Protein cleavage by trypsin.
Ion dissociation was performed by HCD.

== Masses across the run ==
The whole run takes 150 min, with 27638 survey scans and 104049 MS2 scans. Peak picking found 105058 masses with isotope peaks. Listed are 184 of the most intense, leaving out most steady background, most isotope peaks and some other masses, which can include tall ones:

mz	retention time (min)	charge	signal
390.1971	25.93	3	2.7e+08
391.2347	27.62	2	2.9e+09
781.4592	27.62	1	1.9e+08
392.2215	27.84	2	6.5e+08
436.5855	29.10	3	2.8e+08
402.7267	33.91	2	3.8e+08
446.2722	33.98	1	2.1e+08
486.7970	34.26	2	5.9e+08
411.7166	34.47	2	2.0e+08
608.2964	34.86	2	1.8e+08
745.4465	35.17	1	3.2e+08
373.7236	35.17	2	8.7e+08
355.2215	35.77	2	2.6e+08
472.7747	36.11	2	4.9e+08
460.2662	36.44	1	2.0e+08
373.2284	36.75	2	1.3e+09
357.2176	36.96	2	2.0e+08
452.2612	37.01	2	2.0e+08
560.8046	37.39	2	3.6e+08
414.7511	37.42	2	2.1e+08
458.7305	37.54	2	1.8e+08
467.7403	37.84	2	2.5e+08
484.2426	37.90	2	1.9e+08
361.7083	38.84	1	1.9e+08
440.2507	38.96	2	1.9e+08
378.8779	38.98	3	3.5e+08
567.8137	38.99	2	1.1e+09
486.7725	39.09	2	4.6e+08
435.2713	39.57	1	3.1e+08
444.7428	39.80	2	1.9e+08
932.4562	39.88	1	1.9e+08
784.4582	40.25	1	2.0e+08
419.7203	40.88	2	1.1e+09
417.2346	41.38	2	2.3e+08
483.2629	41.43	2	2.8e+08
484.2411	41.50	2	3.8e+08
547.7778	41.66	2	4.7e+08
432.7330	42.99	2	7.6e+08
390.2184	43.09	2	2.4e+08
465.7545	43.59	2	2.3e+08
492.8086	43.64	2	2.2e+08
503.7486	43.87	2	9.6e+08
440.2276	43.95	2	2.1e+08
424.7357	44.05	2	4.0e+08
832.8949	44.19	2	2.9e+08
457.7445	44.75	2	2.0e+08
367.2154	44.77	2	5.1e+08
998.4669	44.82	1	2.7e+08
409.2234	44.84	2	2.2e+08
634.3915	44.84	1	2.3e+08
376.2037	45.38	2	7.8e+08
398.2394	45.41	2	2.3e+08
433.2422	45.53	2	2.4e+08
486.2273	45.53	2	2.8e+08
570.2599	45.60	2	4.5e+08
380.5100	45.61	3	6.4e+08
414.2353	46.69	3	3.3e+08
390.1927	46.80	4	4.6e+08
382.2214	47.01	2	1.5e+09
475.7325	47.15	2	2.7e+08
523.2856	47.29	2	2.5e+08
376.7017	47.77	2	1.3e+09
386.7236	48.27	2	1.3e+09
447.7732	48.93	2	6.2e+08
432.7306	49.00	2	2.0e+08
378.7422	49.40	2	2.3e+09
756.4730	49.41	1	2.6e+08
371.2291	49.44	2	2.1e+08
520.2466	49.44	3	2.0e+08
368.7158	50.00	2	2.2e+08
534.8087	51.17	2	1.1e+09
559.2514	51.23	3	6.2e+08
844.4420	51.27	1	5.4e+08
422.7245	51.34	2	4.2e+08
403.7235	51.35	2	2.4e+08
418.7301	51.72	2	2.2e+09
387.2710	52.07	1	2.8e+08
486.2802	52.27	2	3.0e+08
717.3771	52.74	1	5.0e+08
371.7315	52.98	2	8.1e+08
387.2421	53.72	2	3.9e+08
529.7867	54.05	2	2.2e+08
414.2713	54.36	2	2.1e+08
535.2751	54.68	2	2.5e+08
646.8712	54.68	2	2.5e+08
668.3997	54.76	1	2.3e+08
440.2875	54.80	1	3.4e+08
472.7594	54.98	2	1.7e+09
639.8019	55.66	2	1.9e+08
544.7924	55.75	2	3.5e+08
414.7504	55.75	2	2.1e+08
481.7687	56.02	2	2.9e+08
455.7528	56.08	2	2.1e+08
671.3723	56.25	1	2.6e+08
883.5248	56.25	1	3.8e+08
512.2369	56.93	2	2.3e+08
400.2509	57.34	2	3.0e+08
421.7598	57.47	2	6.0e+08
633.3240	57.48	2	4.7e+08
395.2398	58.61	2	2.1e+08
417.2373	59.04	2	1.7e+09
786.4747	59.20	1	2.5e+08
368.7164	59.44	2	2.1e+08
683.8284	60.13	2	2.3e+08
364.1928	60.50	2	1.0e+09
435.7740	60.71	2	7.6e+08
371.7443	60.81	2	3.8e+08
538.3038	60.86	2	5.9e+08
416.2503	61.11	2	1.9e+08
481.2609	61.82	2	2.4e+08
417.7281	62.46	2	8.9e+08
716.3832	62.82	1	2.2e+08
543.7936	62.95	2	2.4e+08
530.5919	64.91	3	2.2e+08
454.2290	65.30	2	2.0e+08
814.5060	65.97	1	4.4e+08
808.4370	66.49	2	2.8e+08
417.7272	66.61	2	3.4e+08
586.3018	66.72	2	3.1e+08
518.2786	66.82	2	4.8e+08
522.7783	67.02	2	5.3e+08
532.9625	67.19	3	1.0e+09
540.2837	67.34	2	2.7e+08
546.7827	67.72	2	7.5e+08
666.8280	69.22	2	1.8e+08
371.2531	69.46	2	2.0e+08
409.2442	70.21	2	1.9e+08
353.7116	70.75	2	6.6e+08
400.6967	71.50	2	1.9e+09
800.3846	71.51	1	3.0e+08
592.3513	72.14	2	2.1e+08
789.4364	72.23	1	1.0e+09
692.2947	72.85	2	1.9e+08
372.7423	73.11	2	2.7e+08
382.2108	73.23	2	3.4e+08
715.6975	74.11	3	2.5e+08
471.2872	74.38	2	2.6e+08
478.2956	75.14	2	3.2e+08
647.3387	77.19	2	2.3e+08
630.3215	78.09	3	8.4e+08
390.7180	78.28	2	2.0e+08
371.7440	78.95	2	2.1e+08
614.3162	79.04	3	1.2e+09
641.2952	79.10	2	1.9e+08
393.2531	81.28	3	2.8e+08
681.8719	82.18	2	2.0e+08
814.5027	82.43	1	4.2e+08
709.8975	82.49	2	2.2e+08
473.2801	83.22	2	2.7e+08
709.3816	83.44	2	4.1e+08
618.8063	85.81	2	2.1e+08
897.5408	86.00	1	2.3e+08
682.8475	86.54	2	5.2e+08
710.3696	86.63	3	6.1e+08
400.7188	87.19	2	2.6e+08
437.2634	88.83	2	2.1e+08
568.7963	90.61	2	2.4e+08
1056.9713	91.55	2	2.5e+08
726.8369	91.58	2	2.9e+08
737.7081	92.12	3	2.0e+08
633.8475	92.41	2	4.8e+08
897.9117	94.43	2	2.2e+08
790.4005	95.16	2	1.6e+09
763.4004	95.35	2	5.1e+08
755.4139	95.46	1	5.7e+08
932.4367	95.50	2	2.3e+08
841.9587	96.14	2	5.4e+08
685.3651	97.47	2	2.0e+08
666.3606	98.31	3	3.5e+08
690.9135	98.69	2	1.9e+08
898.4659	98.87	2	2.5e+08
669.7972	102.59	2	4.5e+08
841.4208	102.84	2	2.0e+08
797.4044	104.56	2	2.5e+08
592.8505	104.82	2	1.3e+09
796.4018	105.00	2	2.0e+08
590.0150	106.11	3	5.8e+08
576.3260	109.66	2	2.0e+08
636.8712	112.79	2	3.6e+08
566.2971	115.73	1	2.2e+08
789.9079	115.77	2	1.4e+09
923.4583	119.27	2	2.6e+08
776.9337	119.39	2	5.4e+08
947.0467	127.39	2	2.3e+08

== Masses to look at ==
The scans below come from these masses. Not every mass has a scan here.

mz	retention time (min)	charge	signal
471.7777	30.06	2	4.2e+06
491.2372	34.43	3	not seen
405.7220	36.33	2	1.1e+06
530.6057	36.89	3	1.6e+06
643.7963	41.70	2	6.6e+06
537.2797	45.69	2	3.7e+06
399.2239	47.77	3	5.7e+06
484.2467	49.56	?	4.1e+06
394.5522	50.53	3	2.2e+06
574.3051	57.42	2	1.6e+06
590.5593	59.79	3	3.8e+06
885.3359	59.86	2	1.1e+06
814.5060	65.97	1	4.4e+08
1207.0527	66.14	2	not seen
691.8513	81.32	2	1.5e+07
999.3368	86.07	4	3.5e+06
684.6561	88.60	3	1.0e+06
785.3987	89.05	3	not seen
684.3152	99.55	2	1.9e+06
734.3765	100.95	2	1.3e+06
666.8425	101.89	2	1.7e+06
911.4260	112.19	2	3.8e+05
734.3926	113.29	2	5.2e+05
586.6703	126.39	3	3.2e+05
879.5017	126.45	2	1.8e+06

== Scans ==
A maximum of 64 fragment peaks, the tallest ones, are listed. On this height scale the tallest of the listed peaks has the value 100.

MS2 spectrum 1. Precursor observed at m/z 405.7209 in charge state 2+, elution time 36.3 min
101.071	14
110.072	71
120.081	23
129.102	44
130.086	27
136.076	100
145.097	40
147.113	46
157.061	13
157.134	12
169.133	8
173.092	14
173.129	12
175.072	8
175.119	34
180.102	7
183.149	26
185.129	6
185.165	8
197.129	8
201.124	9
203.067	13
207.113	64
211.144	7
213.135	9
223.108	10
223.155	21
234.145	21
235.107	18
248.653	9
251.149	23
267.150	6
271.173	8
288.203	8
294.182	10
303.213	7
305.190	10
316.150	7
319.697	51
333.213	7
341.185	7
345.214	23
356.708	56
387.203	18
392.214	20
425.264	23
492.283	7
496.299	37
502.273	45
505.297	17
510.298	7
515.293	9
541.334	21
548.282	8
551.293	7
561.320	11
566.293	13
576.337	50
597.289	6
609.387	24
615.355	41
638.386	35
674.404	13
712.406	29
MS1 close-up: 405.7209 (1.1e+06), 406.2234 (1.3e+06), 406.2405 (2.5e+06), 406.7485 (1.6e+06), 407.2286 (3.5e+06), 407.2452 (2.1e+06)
Candidate sequences:
1) AYAISASK (confident, 99%)
Peak labels: 136.076 imm. Y; 207.113 a2; 576.337 y6; 147.113 y1; 129.102 y1-18; 130.086 y1-17; 234.145 y2; 392.214 y4; 235.107 b2; 505.297 y5

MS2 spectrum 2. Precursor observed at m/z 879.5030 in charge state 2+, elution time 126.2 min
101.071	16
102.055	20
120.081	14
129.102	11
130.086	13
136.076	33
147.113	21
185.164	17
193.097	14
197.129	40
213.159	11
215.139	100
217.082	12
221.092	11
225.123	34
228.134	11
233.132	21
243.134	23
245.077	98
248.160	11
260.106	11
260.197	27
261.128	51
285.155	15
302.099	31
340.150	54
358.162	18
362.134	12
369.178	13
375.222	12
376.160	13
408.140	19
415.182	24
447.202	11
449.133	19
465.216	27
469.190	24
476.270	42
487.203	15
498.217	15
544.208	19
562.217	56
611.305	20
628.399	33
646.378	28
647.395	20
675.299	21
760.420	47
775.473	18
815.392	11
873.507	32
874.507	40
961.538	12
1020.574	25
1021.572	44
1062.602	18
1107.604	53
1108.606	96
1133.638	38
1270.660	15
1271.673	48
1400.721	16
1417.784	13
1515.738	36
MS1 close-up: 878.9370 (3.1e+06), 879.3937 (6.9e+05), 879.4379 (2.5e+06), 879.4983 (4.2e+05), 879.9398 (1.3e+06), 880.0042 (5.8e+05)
Candidate sequences:
1) LVQNGIATWFPLAVTK (fairly confident, 90%)
Peak labels: 1133.638 y10; 628.399 y6; 147.113 y1; 1062.602 y9; 775.473 y7; 185.164 a2; 101.071 imm. Q; 120.081 imm. F; 130.086 y1-17; 1417.784 y13; 961.538 y8; 129.102 y1-18; 248.160 y2; 213.159 b2

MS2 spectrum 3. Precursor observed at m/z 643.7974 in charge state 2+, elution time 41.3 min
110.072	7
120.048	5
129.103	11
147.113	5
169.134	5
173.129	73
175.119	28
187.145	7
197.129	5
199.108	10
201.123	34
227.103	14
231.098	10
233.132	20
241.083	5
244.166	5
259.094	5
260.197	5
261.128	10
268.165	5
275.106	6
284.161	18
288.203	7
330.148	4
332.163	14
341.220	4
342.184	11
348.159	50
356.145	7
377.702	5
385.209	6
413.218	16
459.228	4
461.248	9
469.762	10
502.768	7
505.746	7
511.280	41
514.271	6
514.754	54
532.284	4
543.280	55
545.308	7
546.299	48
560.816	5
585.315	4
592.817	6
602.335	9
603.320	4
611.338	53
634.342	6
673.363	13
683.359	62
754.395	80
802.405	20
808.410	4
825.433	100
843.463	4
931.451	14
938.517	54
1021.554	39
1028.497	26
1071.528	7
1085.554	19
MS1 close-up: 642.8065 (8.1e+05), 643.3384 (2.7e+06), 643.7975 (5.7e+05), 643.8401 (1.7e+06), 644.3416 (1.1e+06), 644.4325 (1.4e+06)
Candidate sequences:
1) EEPEEQEQLR (confident, 99%)
Peak labels: 514.754 y8^2+; 175.119 y1; 1028.497 y8; 802.405 y6; 931.451 y7; 673.363 y5; 231.098 a2; 545.308 y4; 288.203 y2; 356.145 b3; 505.746 y8-18^2+; 241.083 b2-18; 259.094 b2

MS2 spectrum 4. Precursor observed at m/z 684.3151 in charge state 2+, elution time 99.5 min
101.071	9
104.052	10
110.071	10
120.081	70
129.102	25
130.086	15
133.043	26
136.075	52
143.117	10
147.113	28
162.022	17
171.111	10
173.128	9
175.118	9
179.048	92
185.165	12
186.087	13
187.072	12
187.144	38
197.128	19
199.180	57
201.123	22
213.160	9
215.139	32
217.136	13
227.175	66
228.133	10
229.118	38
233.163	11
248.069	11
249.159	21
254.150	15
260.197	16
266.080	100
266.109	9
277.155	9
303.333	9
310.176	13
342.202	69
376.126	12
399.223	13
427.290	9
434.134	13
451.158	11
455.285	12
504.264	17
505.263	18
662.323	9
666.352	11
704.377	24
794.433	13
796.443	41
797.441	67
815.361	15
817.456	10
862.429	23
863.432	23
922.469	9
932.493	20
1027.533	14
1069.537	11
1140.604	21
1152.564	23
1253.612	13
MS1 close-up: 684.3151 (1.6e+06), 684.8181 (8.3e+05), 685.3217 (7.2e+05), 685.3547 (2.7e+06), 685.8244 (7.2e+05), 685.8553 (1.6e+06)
Candidate sequences:
1) LDLLYNNAGQSC[Carbamidomethyl] (confident, 99%)
Peak labels: 266.080 y2; 179.048 y1; 342.202 b3; 136.075 imm. Y; 229.118 b2; 133.043 imm. C(cam); 201.123 a2; 505.263 internal-DLLY; 434.134 y4-17; 376.126 y3-18; 455.285 b4; 248.069 y2-18; 451.158 y4; 101.071 imm. Q; 427.290 a4

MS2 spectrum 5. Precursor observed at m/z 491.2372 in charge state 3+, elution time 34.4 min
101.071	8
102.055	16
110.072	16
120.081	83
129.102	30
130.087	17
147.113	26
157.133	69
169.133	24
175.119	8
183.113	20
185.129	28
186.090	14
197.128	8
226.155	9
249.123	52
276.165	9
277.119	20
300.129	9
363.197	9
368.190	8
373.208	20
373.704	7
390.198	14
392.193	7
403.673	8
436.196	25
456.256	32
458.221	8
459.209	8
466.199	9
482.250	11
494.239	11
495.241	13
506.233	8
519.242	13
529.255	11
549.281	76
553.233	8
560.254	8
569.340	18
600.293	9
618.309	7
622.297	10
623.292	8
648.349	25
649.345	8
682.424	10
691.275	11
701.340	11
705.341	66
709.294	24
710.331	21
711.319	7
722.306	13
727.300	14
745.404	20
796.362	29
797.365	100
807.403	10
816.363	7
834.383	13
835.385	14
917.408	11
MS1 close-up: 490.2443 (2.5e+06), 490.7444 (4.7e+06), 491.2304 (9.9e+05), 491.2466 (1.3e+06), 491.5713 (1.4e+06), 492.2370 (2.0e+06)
Candidate sequences:
1) AQHESSSPVLC[Carbamidomethyl]TR (confident, 99%)
Peak labels: 549.281 y4; 436.196 y3; 648.349 y5; 709.294 b7-18; 373.208 y6^2+; 277.119 b5^2+; 745.404 y6; 102.055 imm. E; 110.072 imm. H; 727.300 b7; 495.241 y9-17^2+; 466.199 b4; 276.165 y2; 175.119 y1; 403.673 b8-18^2+; 553.233 b5; 101.071 imm. Q

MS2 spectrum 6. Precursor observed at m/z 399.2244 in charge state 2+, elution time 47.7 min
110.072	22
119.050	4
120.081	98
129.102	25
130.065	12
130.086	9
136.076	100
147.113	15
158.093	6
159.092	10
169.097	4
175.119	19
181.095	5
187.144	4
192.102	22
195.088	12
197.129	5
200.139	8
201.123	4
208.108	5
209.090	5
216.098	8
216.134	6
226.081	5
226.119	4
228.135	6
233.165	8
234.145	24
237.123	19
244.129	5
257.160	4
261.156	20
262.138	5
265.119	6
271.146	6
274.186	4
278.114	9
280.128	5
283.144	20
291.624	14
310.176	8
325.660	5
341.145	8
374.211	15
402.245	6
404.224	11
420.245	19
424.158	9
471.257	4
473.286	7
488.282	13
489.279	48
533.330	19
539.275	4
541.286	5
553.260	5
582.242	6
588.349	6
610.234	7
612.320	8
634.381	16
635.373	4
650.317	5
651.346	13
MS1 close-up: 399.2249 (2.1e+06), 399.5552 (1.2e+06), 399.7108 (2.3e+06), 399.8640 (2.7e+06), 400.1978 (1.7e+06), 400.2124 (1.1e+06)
Candidate sequences:
1) YTISVSK (leaning, 80%)
Peak labels: 136.076 imm. Y; 129.102 y1-18; 234.145 y2; 237.123 a2; 420.245 y4; 533.330 y5; 634.381 y6; 147.113 y1; 130.086 y1-17; 216.134 y2-18; 265.119 b2

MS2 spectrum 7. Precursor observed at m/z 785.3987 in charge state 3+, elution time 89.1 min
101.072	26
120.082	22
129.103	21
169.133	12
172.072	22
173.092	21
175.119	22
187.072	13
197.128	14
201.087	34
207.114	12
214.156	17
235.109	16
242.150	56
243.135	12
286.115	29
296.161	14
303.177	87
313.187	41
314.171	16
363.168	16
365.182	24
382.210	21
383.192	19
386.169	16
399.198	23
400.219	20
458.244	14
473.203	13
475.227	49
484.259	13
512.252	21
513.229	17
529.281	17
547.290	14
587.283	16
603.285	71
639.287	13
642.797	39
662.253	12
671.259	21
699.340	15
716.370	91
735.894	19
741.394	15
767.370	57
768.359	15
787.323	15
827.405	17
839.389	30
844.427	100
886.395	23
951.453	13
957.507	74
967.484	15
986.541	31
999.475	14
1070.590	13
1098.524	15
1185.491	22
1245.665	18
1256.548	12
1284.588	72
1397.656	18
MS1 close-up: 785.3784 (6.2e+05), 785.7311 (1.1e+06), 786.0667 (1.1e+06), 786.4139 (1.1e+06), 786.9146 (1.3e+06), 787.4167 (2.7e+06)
Candidate sequences:
1) NGNIVKDPEMGEIIQLQGDQR (confident, 99%)
Peak labels: 844.427 y7; 716.370 y6; 303.177 y2; 957.507 y8; 1284.588 b12; 603.285 y5; 242.150 internal-IQ; 475.227 y4; 642.797 b12^2+; 286.115 b3; 101.072 imm. Q; 399.198 b4; 172.072 b2; 175.119 y1; 214.156 internal-IQ-28; 827.405 y7-17; 699.340 b13^2+; 1098.524 b10; 741.394 b7; 967.484 b9; 1070.590 y9; 187.072 internal-GE; 243.135 internal-EI

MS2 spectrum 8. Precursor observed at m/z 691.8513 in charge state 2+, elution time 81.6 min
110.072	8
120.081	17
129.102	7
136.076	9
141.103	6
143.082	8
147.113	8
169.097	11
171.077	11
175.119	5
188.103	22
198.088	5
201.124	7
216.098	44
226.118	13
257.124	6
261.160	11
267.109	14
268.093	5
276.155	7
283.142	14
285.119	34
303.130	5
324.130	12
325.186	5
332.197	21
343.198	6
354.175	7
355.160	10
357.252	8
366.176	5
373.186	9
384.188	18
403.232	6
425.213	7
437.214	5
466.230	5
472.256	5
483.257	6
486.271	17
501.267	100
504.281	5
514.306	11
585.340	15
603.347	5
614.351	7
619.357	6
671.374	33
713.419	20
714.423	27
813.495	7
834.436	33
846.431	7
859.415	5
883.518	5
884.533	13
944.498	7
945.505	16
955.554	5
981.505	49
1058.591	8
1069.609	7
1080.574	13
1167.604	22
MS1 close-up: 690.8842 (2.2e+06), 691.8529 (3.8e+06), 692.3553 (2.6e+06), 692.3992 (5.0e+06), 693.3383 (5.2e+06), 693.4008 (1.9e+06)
Candidate sequences:
1) NTSVFYGLPQEK (confident, 99%)
Peak labels: 501.267 y4; 981.505 y8; 216.098 b2; 285.119 b3-18; 834.436 y7; 671.374 y6; 188.103 a2; 1167.604 y10; 384.188 b4-18; 120.081 imm. F; 1080.574 y9; 226.118 internal-PQ; 355.160 internal-PQE; 136.076 imm. Y; 147.113 y1; 276.155 y2; 129.102 y1-18; 614.351 y5; 483.257 y4-18; 303.130 b3; 198.088 b2-18

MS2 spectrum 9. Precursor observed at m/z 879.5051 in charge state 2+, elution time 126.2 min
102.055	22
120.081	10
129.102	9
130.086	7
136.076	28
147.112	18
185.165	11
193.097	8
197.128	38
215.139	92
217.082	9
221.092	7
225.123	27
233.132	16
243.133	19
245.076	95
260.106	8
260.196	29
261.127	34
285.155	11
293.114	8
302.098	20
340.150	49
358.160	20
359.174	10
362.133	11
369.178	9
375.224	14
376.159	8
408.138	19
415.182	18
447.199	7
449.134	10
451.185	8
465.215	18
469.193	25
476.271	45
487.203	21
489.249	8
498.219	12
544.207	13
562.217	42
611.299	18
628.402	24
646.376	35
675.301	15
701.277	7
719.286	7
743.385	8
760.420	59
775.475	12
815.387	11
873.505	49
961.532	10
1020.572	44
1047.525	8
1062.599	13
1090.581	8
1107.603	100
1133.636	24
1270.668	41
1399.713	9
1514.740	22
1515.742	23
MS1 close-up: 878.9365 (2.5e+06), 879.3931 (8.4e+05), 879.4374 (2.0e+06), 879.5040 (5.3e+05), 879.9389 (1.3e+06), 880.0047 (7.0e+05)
The same precursor as scan 2 and at about the same time. Shared peaks include scan 2's y1, y6, y7, y9 and y10.
Candidate sequences:
1) LVQNGIATWFPLAVTK (leaning, 75%)
Peak labels: 628.402 y6; 1133.636 y10; 147.112 y1; 1062.599 y9; 775.475 y7; 185.165 a2; 120.081 imm. F; 129.102 y1-18; 130.086 y1-17

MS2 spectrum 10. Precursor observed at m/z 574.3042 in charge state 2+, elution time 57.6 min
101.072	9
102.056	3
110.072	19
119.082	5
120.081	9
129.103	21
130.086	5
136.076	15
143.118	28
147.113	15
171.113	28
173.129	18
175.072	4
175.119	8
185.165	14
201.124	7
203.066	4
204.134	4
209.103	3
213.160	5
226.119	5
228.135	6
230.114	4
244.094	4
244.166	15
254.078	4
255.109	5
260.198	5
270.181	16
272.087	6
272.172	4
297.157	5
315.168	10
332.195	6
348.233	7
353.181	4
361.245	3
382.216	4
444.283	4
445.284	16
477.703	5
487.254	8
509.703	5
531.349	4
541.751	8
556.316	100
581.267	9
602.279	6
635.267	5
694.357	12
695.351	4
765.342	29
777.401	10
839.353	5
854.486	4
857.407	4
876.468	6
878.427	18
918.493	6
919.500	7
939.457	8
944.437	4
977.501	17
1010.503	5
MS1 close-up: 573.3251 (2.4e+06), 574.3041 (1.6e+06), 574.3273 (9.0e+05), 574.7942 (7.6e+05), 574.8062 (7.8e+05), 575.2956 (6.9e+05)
Candidate sequences:
1) AVVIYDNEPK (confident, 99%)
Peak labels: 765.342 y6; 171.113 b2; 143.118 a2; 129.103 y1-18; 878.427 y7; 977.501 y8; 270.181 b3; 244.166 y2; 136.076 imm. Y; 147.113 y1; 487.254 y4; 602.279 y5; 130.086 y1-17; 102.056 imm. E

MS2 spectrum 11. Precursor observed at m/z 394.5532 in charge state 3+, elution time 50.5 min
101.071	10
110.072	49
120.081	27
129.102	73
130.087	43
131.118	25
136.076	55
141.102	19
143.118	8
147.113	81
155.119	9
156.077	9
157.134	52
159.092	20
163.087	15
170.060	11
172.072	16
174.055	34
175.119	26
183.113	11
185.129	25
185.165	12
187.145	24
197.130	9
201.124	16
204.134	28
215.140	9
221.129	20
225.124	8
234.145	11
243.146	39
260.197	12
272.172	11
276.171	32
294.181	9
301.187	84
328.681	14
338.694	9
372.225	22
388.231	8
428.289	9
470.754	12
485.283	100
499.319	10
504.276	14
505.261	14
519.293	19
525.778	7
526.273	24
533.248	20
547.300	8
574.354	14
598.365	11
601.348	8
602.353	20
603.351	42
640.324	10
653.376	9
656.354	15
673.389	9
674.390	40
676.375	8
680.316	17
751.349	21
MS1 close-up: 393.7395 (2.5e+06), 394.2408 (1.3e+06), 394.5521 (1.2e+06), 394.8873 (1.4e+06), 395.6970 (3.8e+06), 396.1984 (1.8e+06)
Candidate sequences:
1) IQGNLHFAPGK (confident, 99%)
Peak labels: 301.187 y3; 147.113 y1; 129.102 y1-18; 110.072 imm. H; 130.087 y1-17; 204.134 y2; 120.081 imm. F; 526.273 y10-17^2+; 372.225 y4; 519.293 y5; 656.354 y6; 328.681 y6^2+; 470.754 y9^2+; 101.071 imm. Q; 225.124 b2-17

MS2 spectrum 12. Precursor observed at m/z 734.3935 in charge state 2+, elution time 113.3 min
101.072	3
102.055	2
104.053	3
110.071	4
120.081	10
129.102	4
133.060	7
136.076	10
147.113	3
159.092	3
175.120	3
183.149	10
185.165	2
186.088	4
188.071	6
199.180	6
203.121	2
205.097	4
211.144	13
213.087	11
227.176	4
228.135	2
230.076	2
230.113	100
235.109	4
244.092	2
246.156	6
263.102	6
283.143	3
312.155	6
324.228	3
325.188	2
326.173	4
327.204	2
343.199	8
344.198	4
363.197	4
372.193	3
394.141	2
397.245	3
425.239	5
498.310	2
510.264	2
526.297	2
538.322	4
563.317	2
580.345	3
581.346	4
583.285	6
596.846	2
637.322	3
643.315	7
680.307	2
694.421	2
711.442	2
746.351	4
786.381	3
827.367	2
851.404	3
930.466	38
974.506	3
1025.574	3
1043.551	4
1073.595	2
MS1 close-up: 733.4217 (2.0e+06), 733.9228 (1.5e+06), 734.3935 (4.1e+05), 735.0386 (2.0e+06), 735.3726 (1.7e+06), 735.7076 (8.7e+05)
Candidate sequences:
1) VDPIIPVPEFDAR (fairly confident, 90%)
Peak labels: 930.466 y8; 120.081 imm. F; 246.156 y2; 312.155 b3; 425.239 b4; 1043.551 y9; 538.322 b5; 175.120 y1; 397.245 a4; 102.055 imm. E

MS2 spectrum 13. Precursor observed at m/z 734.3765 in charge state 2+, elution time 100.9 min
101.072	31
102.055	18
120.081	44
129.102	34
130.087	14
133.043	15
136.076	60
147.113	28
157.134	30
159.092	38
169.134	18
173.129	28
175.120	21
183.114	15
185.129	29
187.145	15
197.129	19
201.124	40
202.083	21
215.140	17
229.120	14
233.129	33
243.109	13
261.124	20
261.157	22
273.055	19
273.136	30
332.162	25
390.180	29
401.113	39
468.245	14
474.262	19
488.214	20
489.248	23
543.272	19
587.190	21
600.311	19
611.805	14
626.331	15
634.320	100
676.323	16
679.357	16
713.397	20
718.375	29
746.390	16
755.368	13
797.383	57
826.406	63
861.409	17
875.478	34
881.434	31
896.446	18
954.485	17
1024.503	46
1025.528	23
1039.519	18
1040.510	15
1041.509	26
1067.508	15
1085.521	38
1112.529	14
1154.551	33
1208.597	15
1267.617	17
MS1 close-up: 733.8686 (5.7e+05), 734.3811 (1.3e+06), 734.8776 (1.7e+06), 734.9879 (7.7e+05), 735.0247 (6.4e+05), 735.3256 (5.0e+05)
Candidate sequences:
1) VTIDNVAEANFFK (confident, 99%)
Peak labels: 634.320 y11^2+; 826.406 y7; 120.081 imm. F; 201.124 b2; 129.102 y1-18; 1154.551 y10; 173.129 a2; 147.113 y1; 543.272 b5; 1039.519 y9; 896.446 b9-17; 102.055 imm. E; 1267.617 y11; 676.323 y12-17^2+; 183.114 b2-18; 626.331 y5; 130.087 y1-17; 755.368 y6

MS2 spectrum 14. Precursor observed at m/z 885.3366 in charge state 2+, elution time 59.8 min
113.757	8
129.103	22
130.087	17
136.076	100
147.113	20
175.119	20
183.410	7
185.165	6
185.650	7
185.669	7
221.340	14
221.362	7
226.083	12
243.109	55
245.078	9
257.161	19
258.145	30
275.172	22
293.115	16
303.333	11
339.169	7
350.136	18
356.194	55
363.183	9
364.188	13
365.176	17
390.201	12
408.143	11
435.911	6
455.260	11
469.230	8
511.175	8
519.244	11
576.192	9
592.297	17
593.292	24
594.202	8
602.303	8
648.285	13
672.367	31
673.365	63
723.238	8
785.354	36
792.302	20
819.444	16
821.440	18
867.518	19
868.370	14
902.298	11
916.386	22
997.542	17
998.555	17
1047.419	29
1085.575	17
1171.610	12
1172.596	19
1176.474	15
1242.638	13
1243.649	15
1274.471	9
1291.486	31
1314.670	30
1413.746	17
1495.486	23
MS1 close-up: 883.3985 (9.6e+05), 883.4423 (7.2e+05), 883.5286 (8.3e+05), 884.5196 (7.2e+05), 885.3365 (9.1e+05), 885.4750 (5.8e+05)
Candidate sequences:
1) ADYEDEMMHEEDQK (confident, 99%)
Peak labels: 136.076 imm. Y; 785.354 y6; 1291.486 y10; 258.145 y2-17; 1047.419 y8; 1495.486 b12; 275.172 y2; 129.103 y1-18; 916.386 y7; 792.302 y12^2+; 147.113 y1; 257.161 y2-18; 350.136 b3; 130.087 y1-17; 1176.474 y9; 648.285 y5; 390.201 y3; 408.143 internal-DYE; 519.244 y4; 576.192 b5-18; 1274.471 y10-17; 594.202 b5; 723.238 b6

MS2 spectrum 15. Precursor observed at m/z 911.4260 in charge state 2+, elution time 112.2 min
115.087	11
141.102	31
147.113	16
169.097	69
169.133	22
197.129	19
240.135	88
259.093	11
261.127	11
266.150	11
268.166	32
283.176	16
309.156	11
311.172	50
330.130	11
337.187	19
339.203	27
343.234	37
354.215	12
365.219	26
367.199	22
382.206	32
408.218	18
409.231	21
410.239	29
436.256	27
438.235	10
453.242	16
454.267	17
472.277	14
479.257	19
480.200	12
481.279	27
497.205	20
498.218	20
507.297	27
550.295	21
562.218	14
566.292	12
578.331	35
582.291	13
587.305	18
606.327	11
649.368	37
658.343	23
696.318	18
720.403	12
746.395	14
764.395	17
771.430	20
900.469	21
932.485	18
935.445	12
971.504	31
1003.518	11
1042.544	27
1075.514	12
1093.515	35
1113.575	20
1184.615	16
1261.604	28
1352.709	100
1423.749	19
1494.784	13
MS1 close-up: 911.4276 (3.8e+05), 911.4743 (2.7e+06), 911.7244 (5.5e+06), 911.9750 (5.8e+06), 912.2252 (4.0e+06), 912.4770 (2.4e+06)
Candidate sequences:
1) SETPSQVDC[Carbamidomethyl]FYTLFK (tentative, 60%)
Peak labels: 1093.515 y8; 147.113 y1

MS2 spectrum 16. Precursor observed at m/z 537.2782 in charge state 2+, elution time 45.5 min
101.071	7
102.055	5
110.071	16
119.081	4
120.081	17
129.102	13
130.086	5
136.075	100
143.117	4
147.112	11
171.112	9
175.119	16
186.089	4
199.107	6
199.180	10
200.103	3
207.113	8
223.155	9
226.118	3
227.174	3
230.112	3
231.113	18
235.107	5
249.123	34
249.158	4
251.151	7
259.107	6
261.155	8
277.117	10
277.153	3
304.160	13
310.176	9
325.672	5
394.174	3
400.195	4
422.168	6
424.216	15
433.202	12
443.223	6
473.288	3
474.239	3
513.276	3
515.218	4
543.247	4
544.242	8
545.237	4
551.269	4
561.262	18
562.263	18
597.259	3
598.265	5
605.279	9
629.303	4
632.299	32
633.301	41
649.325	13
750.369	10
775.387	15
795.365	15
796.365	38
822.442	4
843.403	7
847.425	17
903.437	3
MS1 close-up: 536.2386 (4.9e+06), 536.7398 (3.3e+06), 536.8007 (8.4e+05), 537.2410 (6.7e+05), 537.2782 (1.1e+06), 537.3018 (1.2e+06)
Candidate sequences:
1) VAQGIMNAGGR (tentative, 60%)
Peak labels: 175.119 y1; 775.387 y8; 171.112 b2; 605.279 y6; 101.071 imm. Q; 143.117 a2; 474.239 y5; 903.437 y9

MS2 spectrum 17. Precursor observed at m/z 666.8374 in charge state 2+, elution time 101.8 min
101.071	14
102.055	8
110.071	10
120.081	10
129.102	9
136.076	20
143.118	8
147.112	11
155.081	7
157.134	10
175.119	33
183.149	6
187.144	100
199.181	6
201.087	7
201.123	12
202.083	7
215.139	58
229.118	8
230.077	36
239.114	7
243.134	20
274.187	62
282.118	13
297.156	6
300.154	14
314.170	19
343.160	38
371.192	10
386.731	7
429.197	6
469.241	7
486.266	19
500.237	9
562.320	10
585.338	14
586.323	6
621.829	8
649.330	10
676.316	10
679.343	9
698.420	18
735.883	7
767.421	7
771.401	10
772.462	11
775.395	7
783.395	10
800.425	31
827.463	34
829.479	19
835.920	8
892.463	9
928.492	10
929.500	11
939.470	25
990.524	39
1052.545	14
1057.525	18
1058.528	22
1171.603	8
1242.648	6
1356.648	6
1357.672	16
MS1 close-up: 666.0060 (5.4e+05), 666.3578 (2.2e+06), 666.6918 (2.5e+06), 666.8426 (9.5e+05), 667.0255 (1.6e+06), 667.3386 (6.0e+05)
Candidate sequences:
1) NDLYELVPDVR (fairly confident, 90%)
Peak labels: 274.187 y2; 990.524 y8; 343.160 b3; 230.077 b2; 827.463 y7; 175.119 y1; 136.076 imm. Y; 486.266 y4; 698.420 y6; 585.338 y5; 102.055 imm. E; 469.241 y4-17; 202.083 a2

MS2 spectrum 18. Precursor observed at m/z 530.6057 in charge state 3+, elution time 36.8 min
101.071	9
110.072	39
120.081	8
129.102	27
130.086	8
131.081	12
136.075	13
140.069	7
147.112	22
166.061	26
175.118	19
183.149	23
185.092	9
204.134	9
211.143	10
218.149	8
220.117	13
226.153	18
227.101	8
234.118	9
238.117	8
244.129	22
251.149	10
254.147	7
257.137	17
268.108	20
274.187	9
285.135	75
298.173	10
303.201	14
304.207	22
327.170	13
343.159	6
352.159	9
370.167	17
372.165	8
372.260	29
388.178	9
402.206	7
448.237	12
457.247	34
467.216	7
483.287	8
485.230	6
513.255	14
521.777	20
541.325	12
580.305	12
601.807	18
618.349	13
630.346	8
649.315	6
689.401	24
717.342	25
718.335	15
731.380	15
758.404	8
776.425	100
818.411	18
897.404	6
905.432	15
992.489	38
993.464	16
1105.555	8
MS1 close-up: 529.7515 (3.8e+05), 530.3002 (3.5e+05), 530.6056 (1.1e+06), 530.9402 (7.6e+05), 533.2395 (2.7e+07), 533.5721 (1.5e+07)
Candidate sequences:
1) QTASPLSSSTEEPKK (confident, 99%)
Peak labels: 992.489 y9; 372.260 y3; 129.102 y1-18; 147.112 y1; 601.807 y11^2+; 818.411 y7; 370.167 b4-18; 905.432 y8; 731.380 y6; 580.305 b6-18; 251.149 y4^2+; 298.173 internal-SPL; 388.178 b4; 101.071 a1; 483.287 y4-18; 130.086 y1-17; 630.346 y5; 1105.555 y10; 467.216 b5-18; 485.230 b5

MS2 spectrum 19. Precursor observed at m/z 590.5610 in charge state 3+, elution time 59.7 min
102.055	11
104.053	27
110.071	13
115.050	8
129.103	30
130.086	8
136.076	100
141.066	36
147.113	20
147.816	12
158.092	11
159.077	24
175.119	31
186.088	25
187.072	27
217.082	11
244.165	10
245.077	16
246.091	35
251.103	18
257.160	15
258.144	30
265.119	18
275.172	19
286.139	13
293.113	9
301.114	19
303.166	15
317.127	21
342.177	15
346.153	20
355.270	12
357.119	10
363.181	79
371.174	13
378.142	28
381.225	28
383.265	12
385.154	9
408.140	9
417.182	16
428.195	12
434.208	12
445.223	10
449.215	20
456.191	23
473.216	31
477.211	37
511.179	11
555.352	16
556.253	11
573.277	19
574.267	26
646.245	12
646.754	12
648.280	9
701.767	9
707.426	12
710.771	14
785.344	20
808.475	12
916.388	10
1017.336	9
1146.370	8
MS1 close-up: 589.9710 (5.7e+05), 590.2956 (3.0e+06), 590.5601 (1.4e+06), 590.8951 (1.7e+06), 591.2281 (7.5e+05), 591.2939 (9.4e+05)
Same neutral mass as scan 14, in a different charge state and at about the same time. Shared peaks include that scan's y1, y2, y5, y6 and y7.
Candidate sequences:
1) ADYEDEMMHEEDQK (confident, 99%)
Peak labels: 136.076 imm. Y; 129.103 y1-18; 258.144 y2-17; 187.072 b2; 104.053 imm. M; 159.077 a2; 785.344 y6; 147.113 y1; 275.172 y2; 257.160 y2-18; 710.771 y11^2+; 110.071 imm. H; 646.245 y10^2+; 511.179 internal-HEED; 102.055 imm. E; 916.388 y7; 648.280 y5; 408.140 internal-DYE; 701.767 y11-18^2+; 130.086 y1-17

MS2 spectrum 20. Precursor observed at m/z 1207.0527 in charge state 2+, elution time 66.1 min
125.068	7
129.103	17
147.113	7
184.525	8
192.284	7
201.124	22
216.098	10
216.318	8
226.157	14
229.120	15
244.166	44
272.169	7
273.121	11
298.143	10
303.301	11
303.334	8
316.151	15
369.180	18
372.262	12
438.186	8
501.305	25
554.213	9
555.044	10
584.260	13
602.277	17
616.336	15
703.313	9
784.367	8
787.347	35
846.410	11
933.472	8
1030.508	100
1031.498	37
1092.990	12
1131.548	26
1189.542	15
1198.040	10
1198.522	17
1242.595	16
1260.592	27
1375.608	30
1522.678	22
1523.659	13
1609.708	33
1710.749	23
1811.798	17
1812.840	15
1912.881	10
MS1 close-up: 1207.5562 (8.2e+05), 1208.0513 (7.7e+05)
Candidate sequences:
1) DISANTTTSFDETPSTEDEKPK (confident, 99%)
Peak labels: 1030.508 y9; 244.166 y2; 787.347 b8-17; 1609.708 y14; 1375.608 y12; 1260.592 y11; 1131.548 y10; 501.305 y4; 1710.749 y15; 201.124 a2; 1522.678 y13; 369.180 b4-18; 129.103 y1-18; 1811.798 y16; 602.277 b6; 1198.522 precursor-17^2+; 1242.595 y11-18; 616.336 y5; 229.120 b2; 316.151 b3; 226.157 y2-18; 584.260 b6-18; 372.262 y3; 1092.990 y20^2+; 273.121 internal-SAN; 846.410 y7; 216.098 internal-NT; 298.143 b3-18; 1198.040 precursor-18^2+; 1912.881 y17; 703.313 b7; 147.113 y1

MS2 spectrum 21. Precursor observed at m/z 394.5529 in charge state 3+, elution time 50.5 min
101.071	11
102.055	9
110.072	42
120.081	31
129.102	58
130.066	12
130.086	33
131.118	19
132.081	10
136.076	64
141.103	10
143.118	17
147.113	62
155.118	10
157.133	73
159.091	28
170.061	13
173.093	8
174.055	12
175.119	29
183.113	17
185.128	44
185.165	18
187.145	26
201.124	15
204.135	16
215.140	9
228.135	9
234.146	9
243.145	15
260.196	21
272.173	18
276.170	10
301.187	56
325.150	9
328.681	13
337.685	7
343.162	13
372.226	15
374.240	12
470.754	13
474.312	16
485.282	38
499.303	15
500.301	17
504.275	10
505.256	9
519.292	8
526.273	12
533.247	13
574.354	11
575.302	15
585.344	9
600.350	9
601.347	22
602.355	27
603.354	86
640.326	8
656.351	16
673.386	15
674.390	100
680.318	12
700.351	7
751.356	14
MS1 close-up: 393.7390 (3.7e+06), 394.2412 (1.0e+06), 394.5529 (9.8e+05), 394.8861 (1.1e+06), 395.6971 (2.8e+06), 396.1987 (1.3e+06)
Same precursor as scan 11 and at about the same time. The peaks in common include scan 11's y1, y2, y3, y4, y5, y6, y6^2+ and y9^2+.
Candidate sequences:
1) IQGNLHFAPGK (confident, 99%)
Peak labels: 147.113 y1; 129.102 y1-18; 301.187 y3; 110.072 imm. H; 130.086 y1-17; 120.081 imm. F; 204.135 y2; 656.351 y6; 372.226 y4; 470.754 y9^2+; 328.681 y6^2+; 526.273 y10-17^2+; 101.071 imm. Q; 519.292 y5

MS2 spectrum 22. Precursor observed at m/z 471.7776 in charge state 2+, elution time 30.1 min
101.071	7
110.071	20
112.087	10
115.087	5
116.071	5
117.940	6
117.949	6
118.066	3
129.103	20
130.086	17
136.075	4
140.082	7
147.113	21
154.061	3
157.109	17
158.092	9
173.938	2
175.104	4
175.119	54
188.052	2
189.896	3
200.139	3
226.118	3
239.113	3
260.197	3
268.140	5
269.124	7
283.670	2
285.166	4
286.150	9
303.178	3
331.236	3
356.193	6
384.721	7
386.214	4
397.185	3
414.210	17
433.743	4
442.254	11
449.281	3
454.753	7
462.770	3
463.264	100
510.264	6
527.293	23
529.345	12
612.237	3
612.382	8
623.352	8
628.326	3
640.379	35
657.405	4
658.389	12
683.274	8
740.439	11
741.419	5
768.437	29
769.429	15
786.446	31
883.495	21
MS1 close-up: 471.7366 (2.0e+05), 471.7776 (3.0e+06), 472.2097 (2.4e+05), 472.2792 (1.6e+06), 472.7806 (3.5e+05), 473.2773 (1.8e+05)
Candidate sequences:
1) RQELLQR (fairly confident, 85%)
Peak labels: 463.264 precursor-17^2+; 175.119 y1; 640.379 b5; 786.446 y6; 768.437 b6; 527.293 b4; 414.210 b3; 157.109 y1-18; 529.345 y4; 658.389 y5; 740.439 a6; 112.087 imm. R-17; 286.150 y2-17; 158.092 y1-17; 612.382 a5; 623.352 b5-17; 384.721 b6^2+; 101.071 imm. Q; 510.264 b4-17; 268.140 b2-17; 386.214 a3; 285.166 b2; 397.185 b3-17; 303.178 y2; 462.770 precursor-18^2+

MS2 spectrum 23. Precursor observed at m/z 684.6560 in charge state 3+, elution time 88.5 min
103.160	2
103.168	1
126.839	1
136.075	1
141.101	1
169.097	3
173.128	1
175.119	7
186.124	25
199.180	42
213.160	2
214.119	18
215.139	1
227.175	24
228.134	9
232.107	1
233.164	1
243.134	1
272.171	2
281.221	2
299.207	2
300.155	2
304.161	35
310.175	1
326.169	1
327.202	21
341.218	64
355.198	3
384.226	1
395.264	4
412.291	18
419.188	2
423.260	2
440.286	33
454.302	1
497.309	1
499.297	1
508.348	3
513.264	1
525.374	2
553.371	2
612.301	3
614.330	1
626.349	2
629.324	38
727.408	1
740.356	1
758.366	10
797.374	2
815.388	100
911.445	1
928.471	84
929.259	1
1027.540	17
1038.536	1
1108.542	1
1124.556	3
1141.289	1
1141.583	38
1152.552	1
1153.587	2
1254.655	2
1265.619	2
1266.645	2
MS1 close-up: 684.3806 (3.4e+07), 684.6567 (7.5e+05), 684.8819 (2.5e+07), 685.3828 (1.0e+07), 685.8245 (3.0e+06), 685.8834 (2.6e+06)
Candidate sequences: not identified

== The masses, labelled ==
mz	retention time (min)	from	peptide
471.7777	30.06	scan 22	RQELLQR
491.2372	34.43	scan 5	AQHESSSPVLC[Carbamidomethyl]TR
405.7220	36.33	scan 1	AYAISASK
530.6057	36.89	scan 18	QTASPLSSSTEEPKK
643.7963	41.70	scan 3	EEPEEQEQLR
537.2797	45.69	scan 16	VAQGIMNAGGR (uncertain)
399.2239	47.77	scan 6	YTISVSK (uncertain)
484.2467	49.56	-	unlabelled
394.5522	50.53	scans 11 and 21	IQGNLHFAPGK
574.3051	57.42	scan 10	AVVIYDNEPK
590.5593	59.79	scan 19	ADYEDEMMHEEDQK
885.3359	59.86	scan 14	ADYEDEMMHEEDQK
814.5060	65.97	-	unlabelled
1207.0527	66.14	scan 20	DISANTTTSFDETPSTEDEKPK
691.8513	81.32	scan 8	NTSVFYGLPQEK
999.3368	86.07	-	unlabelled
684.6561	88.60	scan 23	unlabelled
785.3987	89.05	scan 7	NGNIVKDPEMGEIIQLQGDQR
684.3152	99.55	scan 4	LDLLYNNAGQSC[Carbamidomethyl]
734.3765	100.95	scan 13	VTIDNVAEANFFK
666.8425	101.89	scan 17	NDLYELVPDVR
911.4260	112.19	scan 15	SETPSQVDC[Carbamidomethyl]FYTLFK (uncertain)
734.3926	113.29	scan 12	VDPIIPVPEFDAR
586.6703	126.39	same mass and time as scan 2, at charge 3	LVQNGIATWFPLAVTK
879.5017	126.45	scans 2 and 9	LVQNGIATWFPLAVTK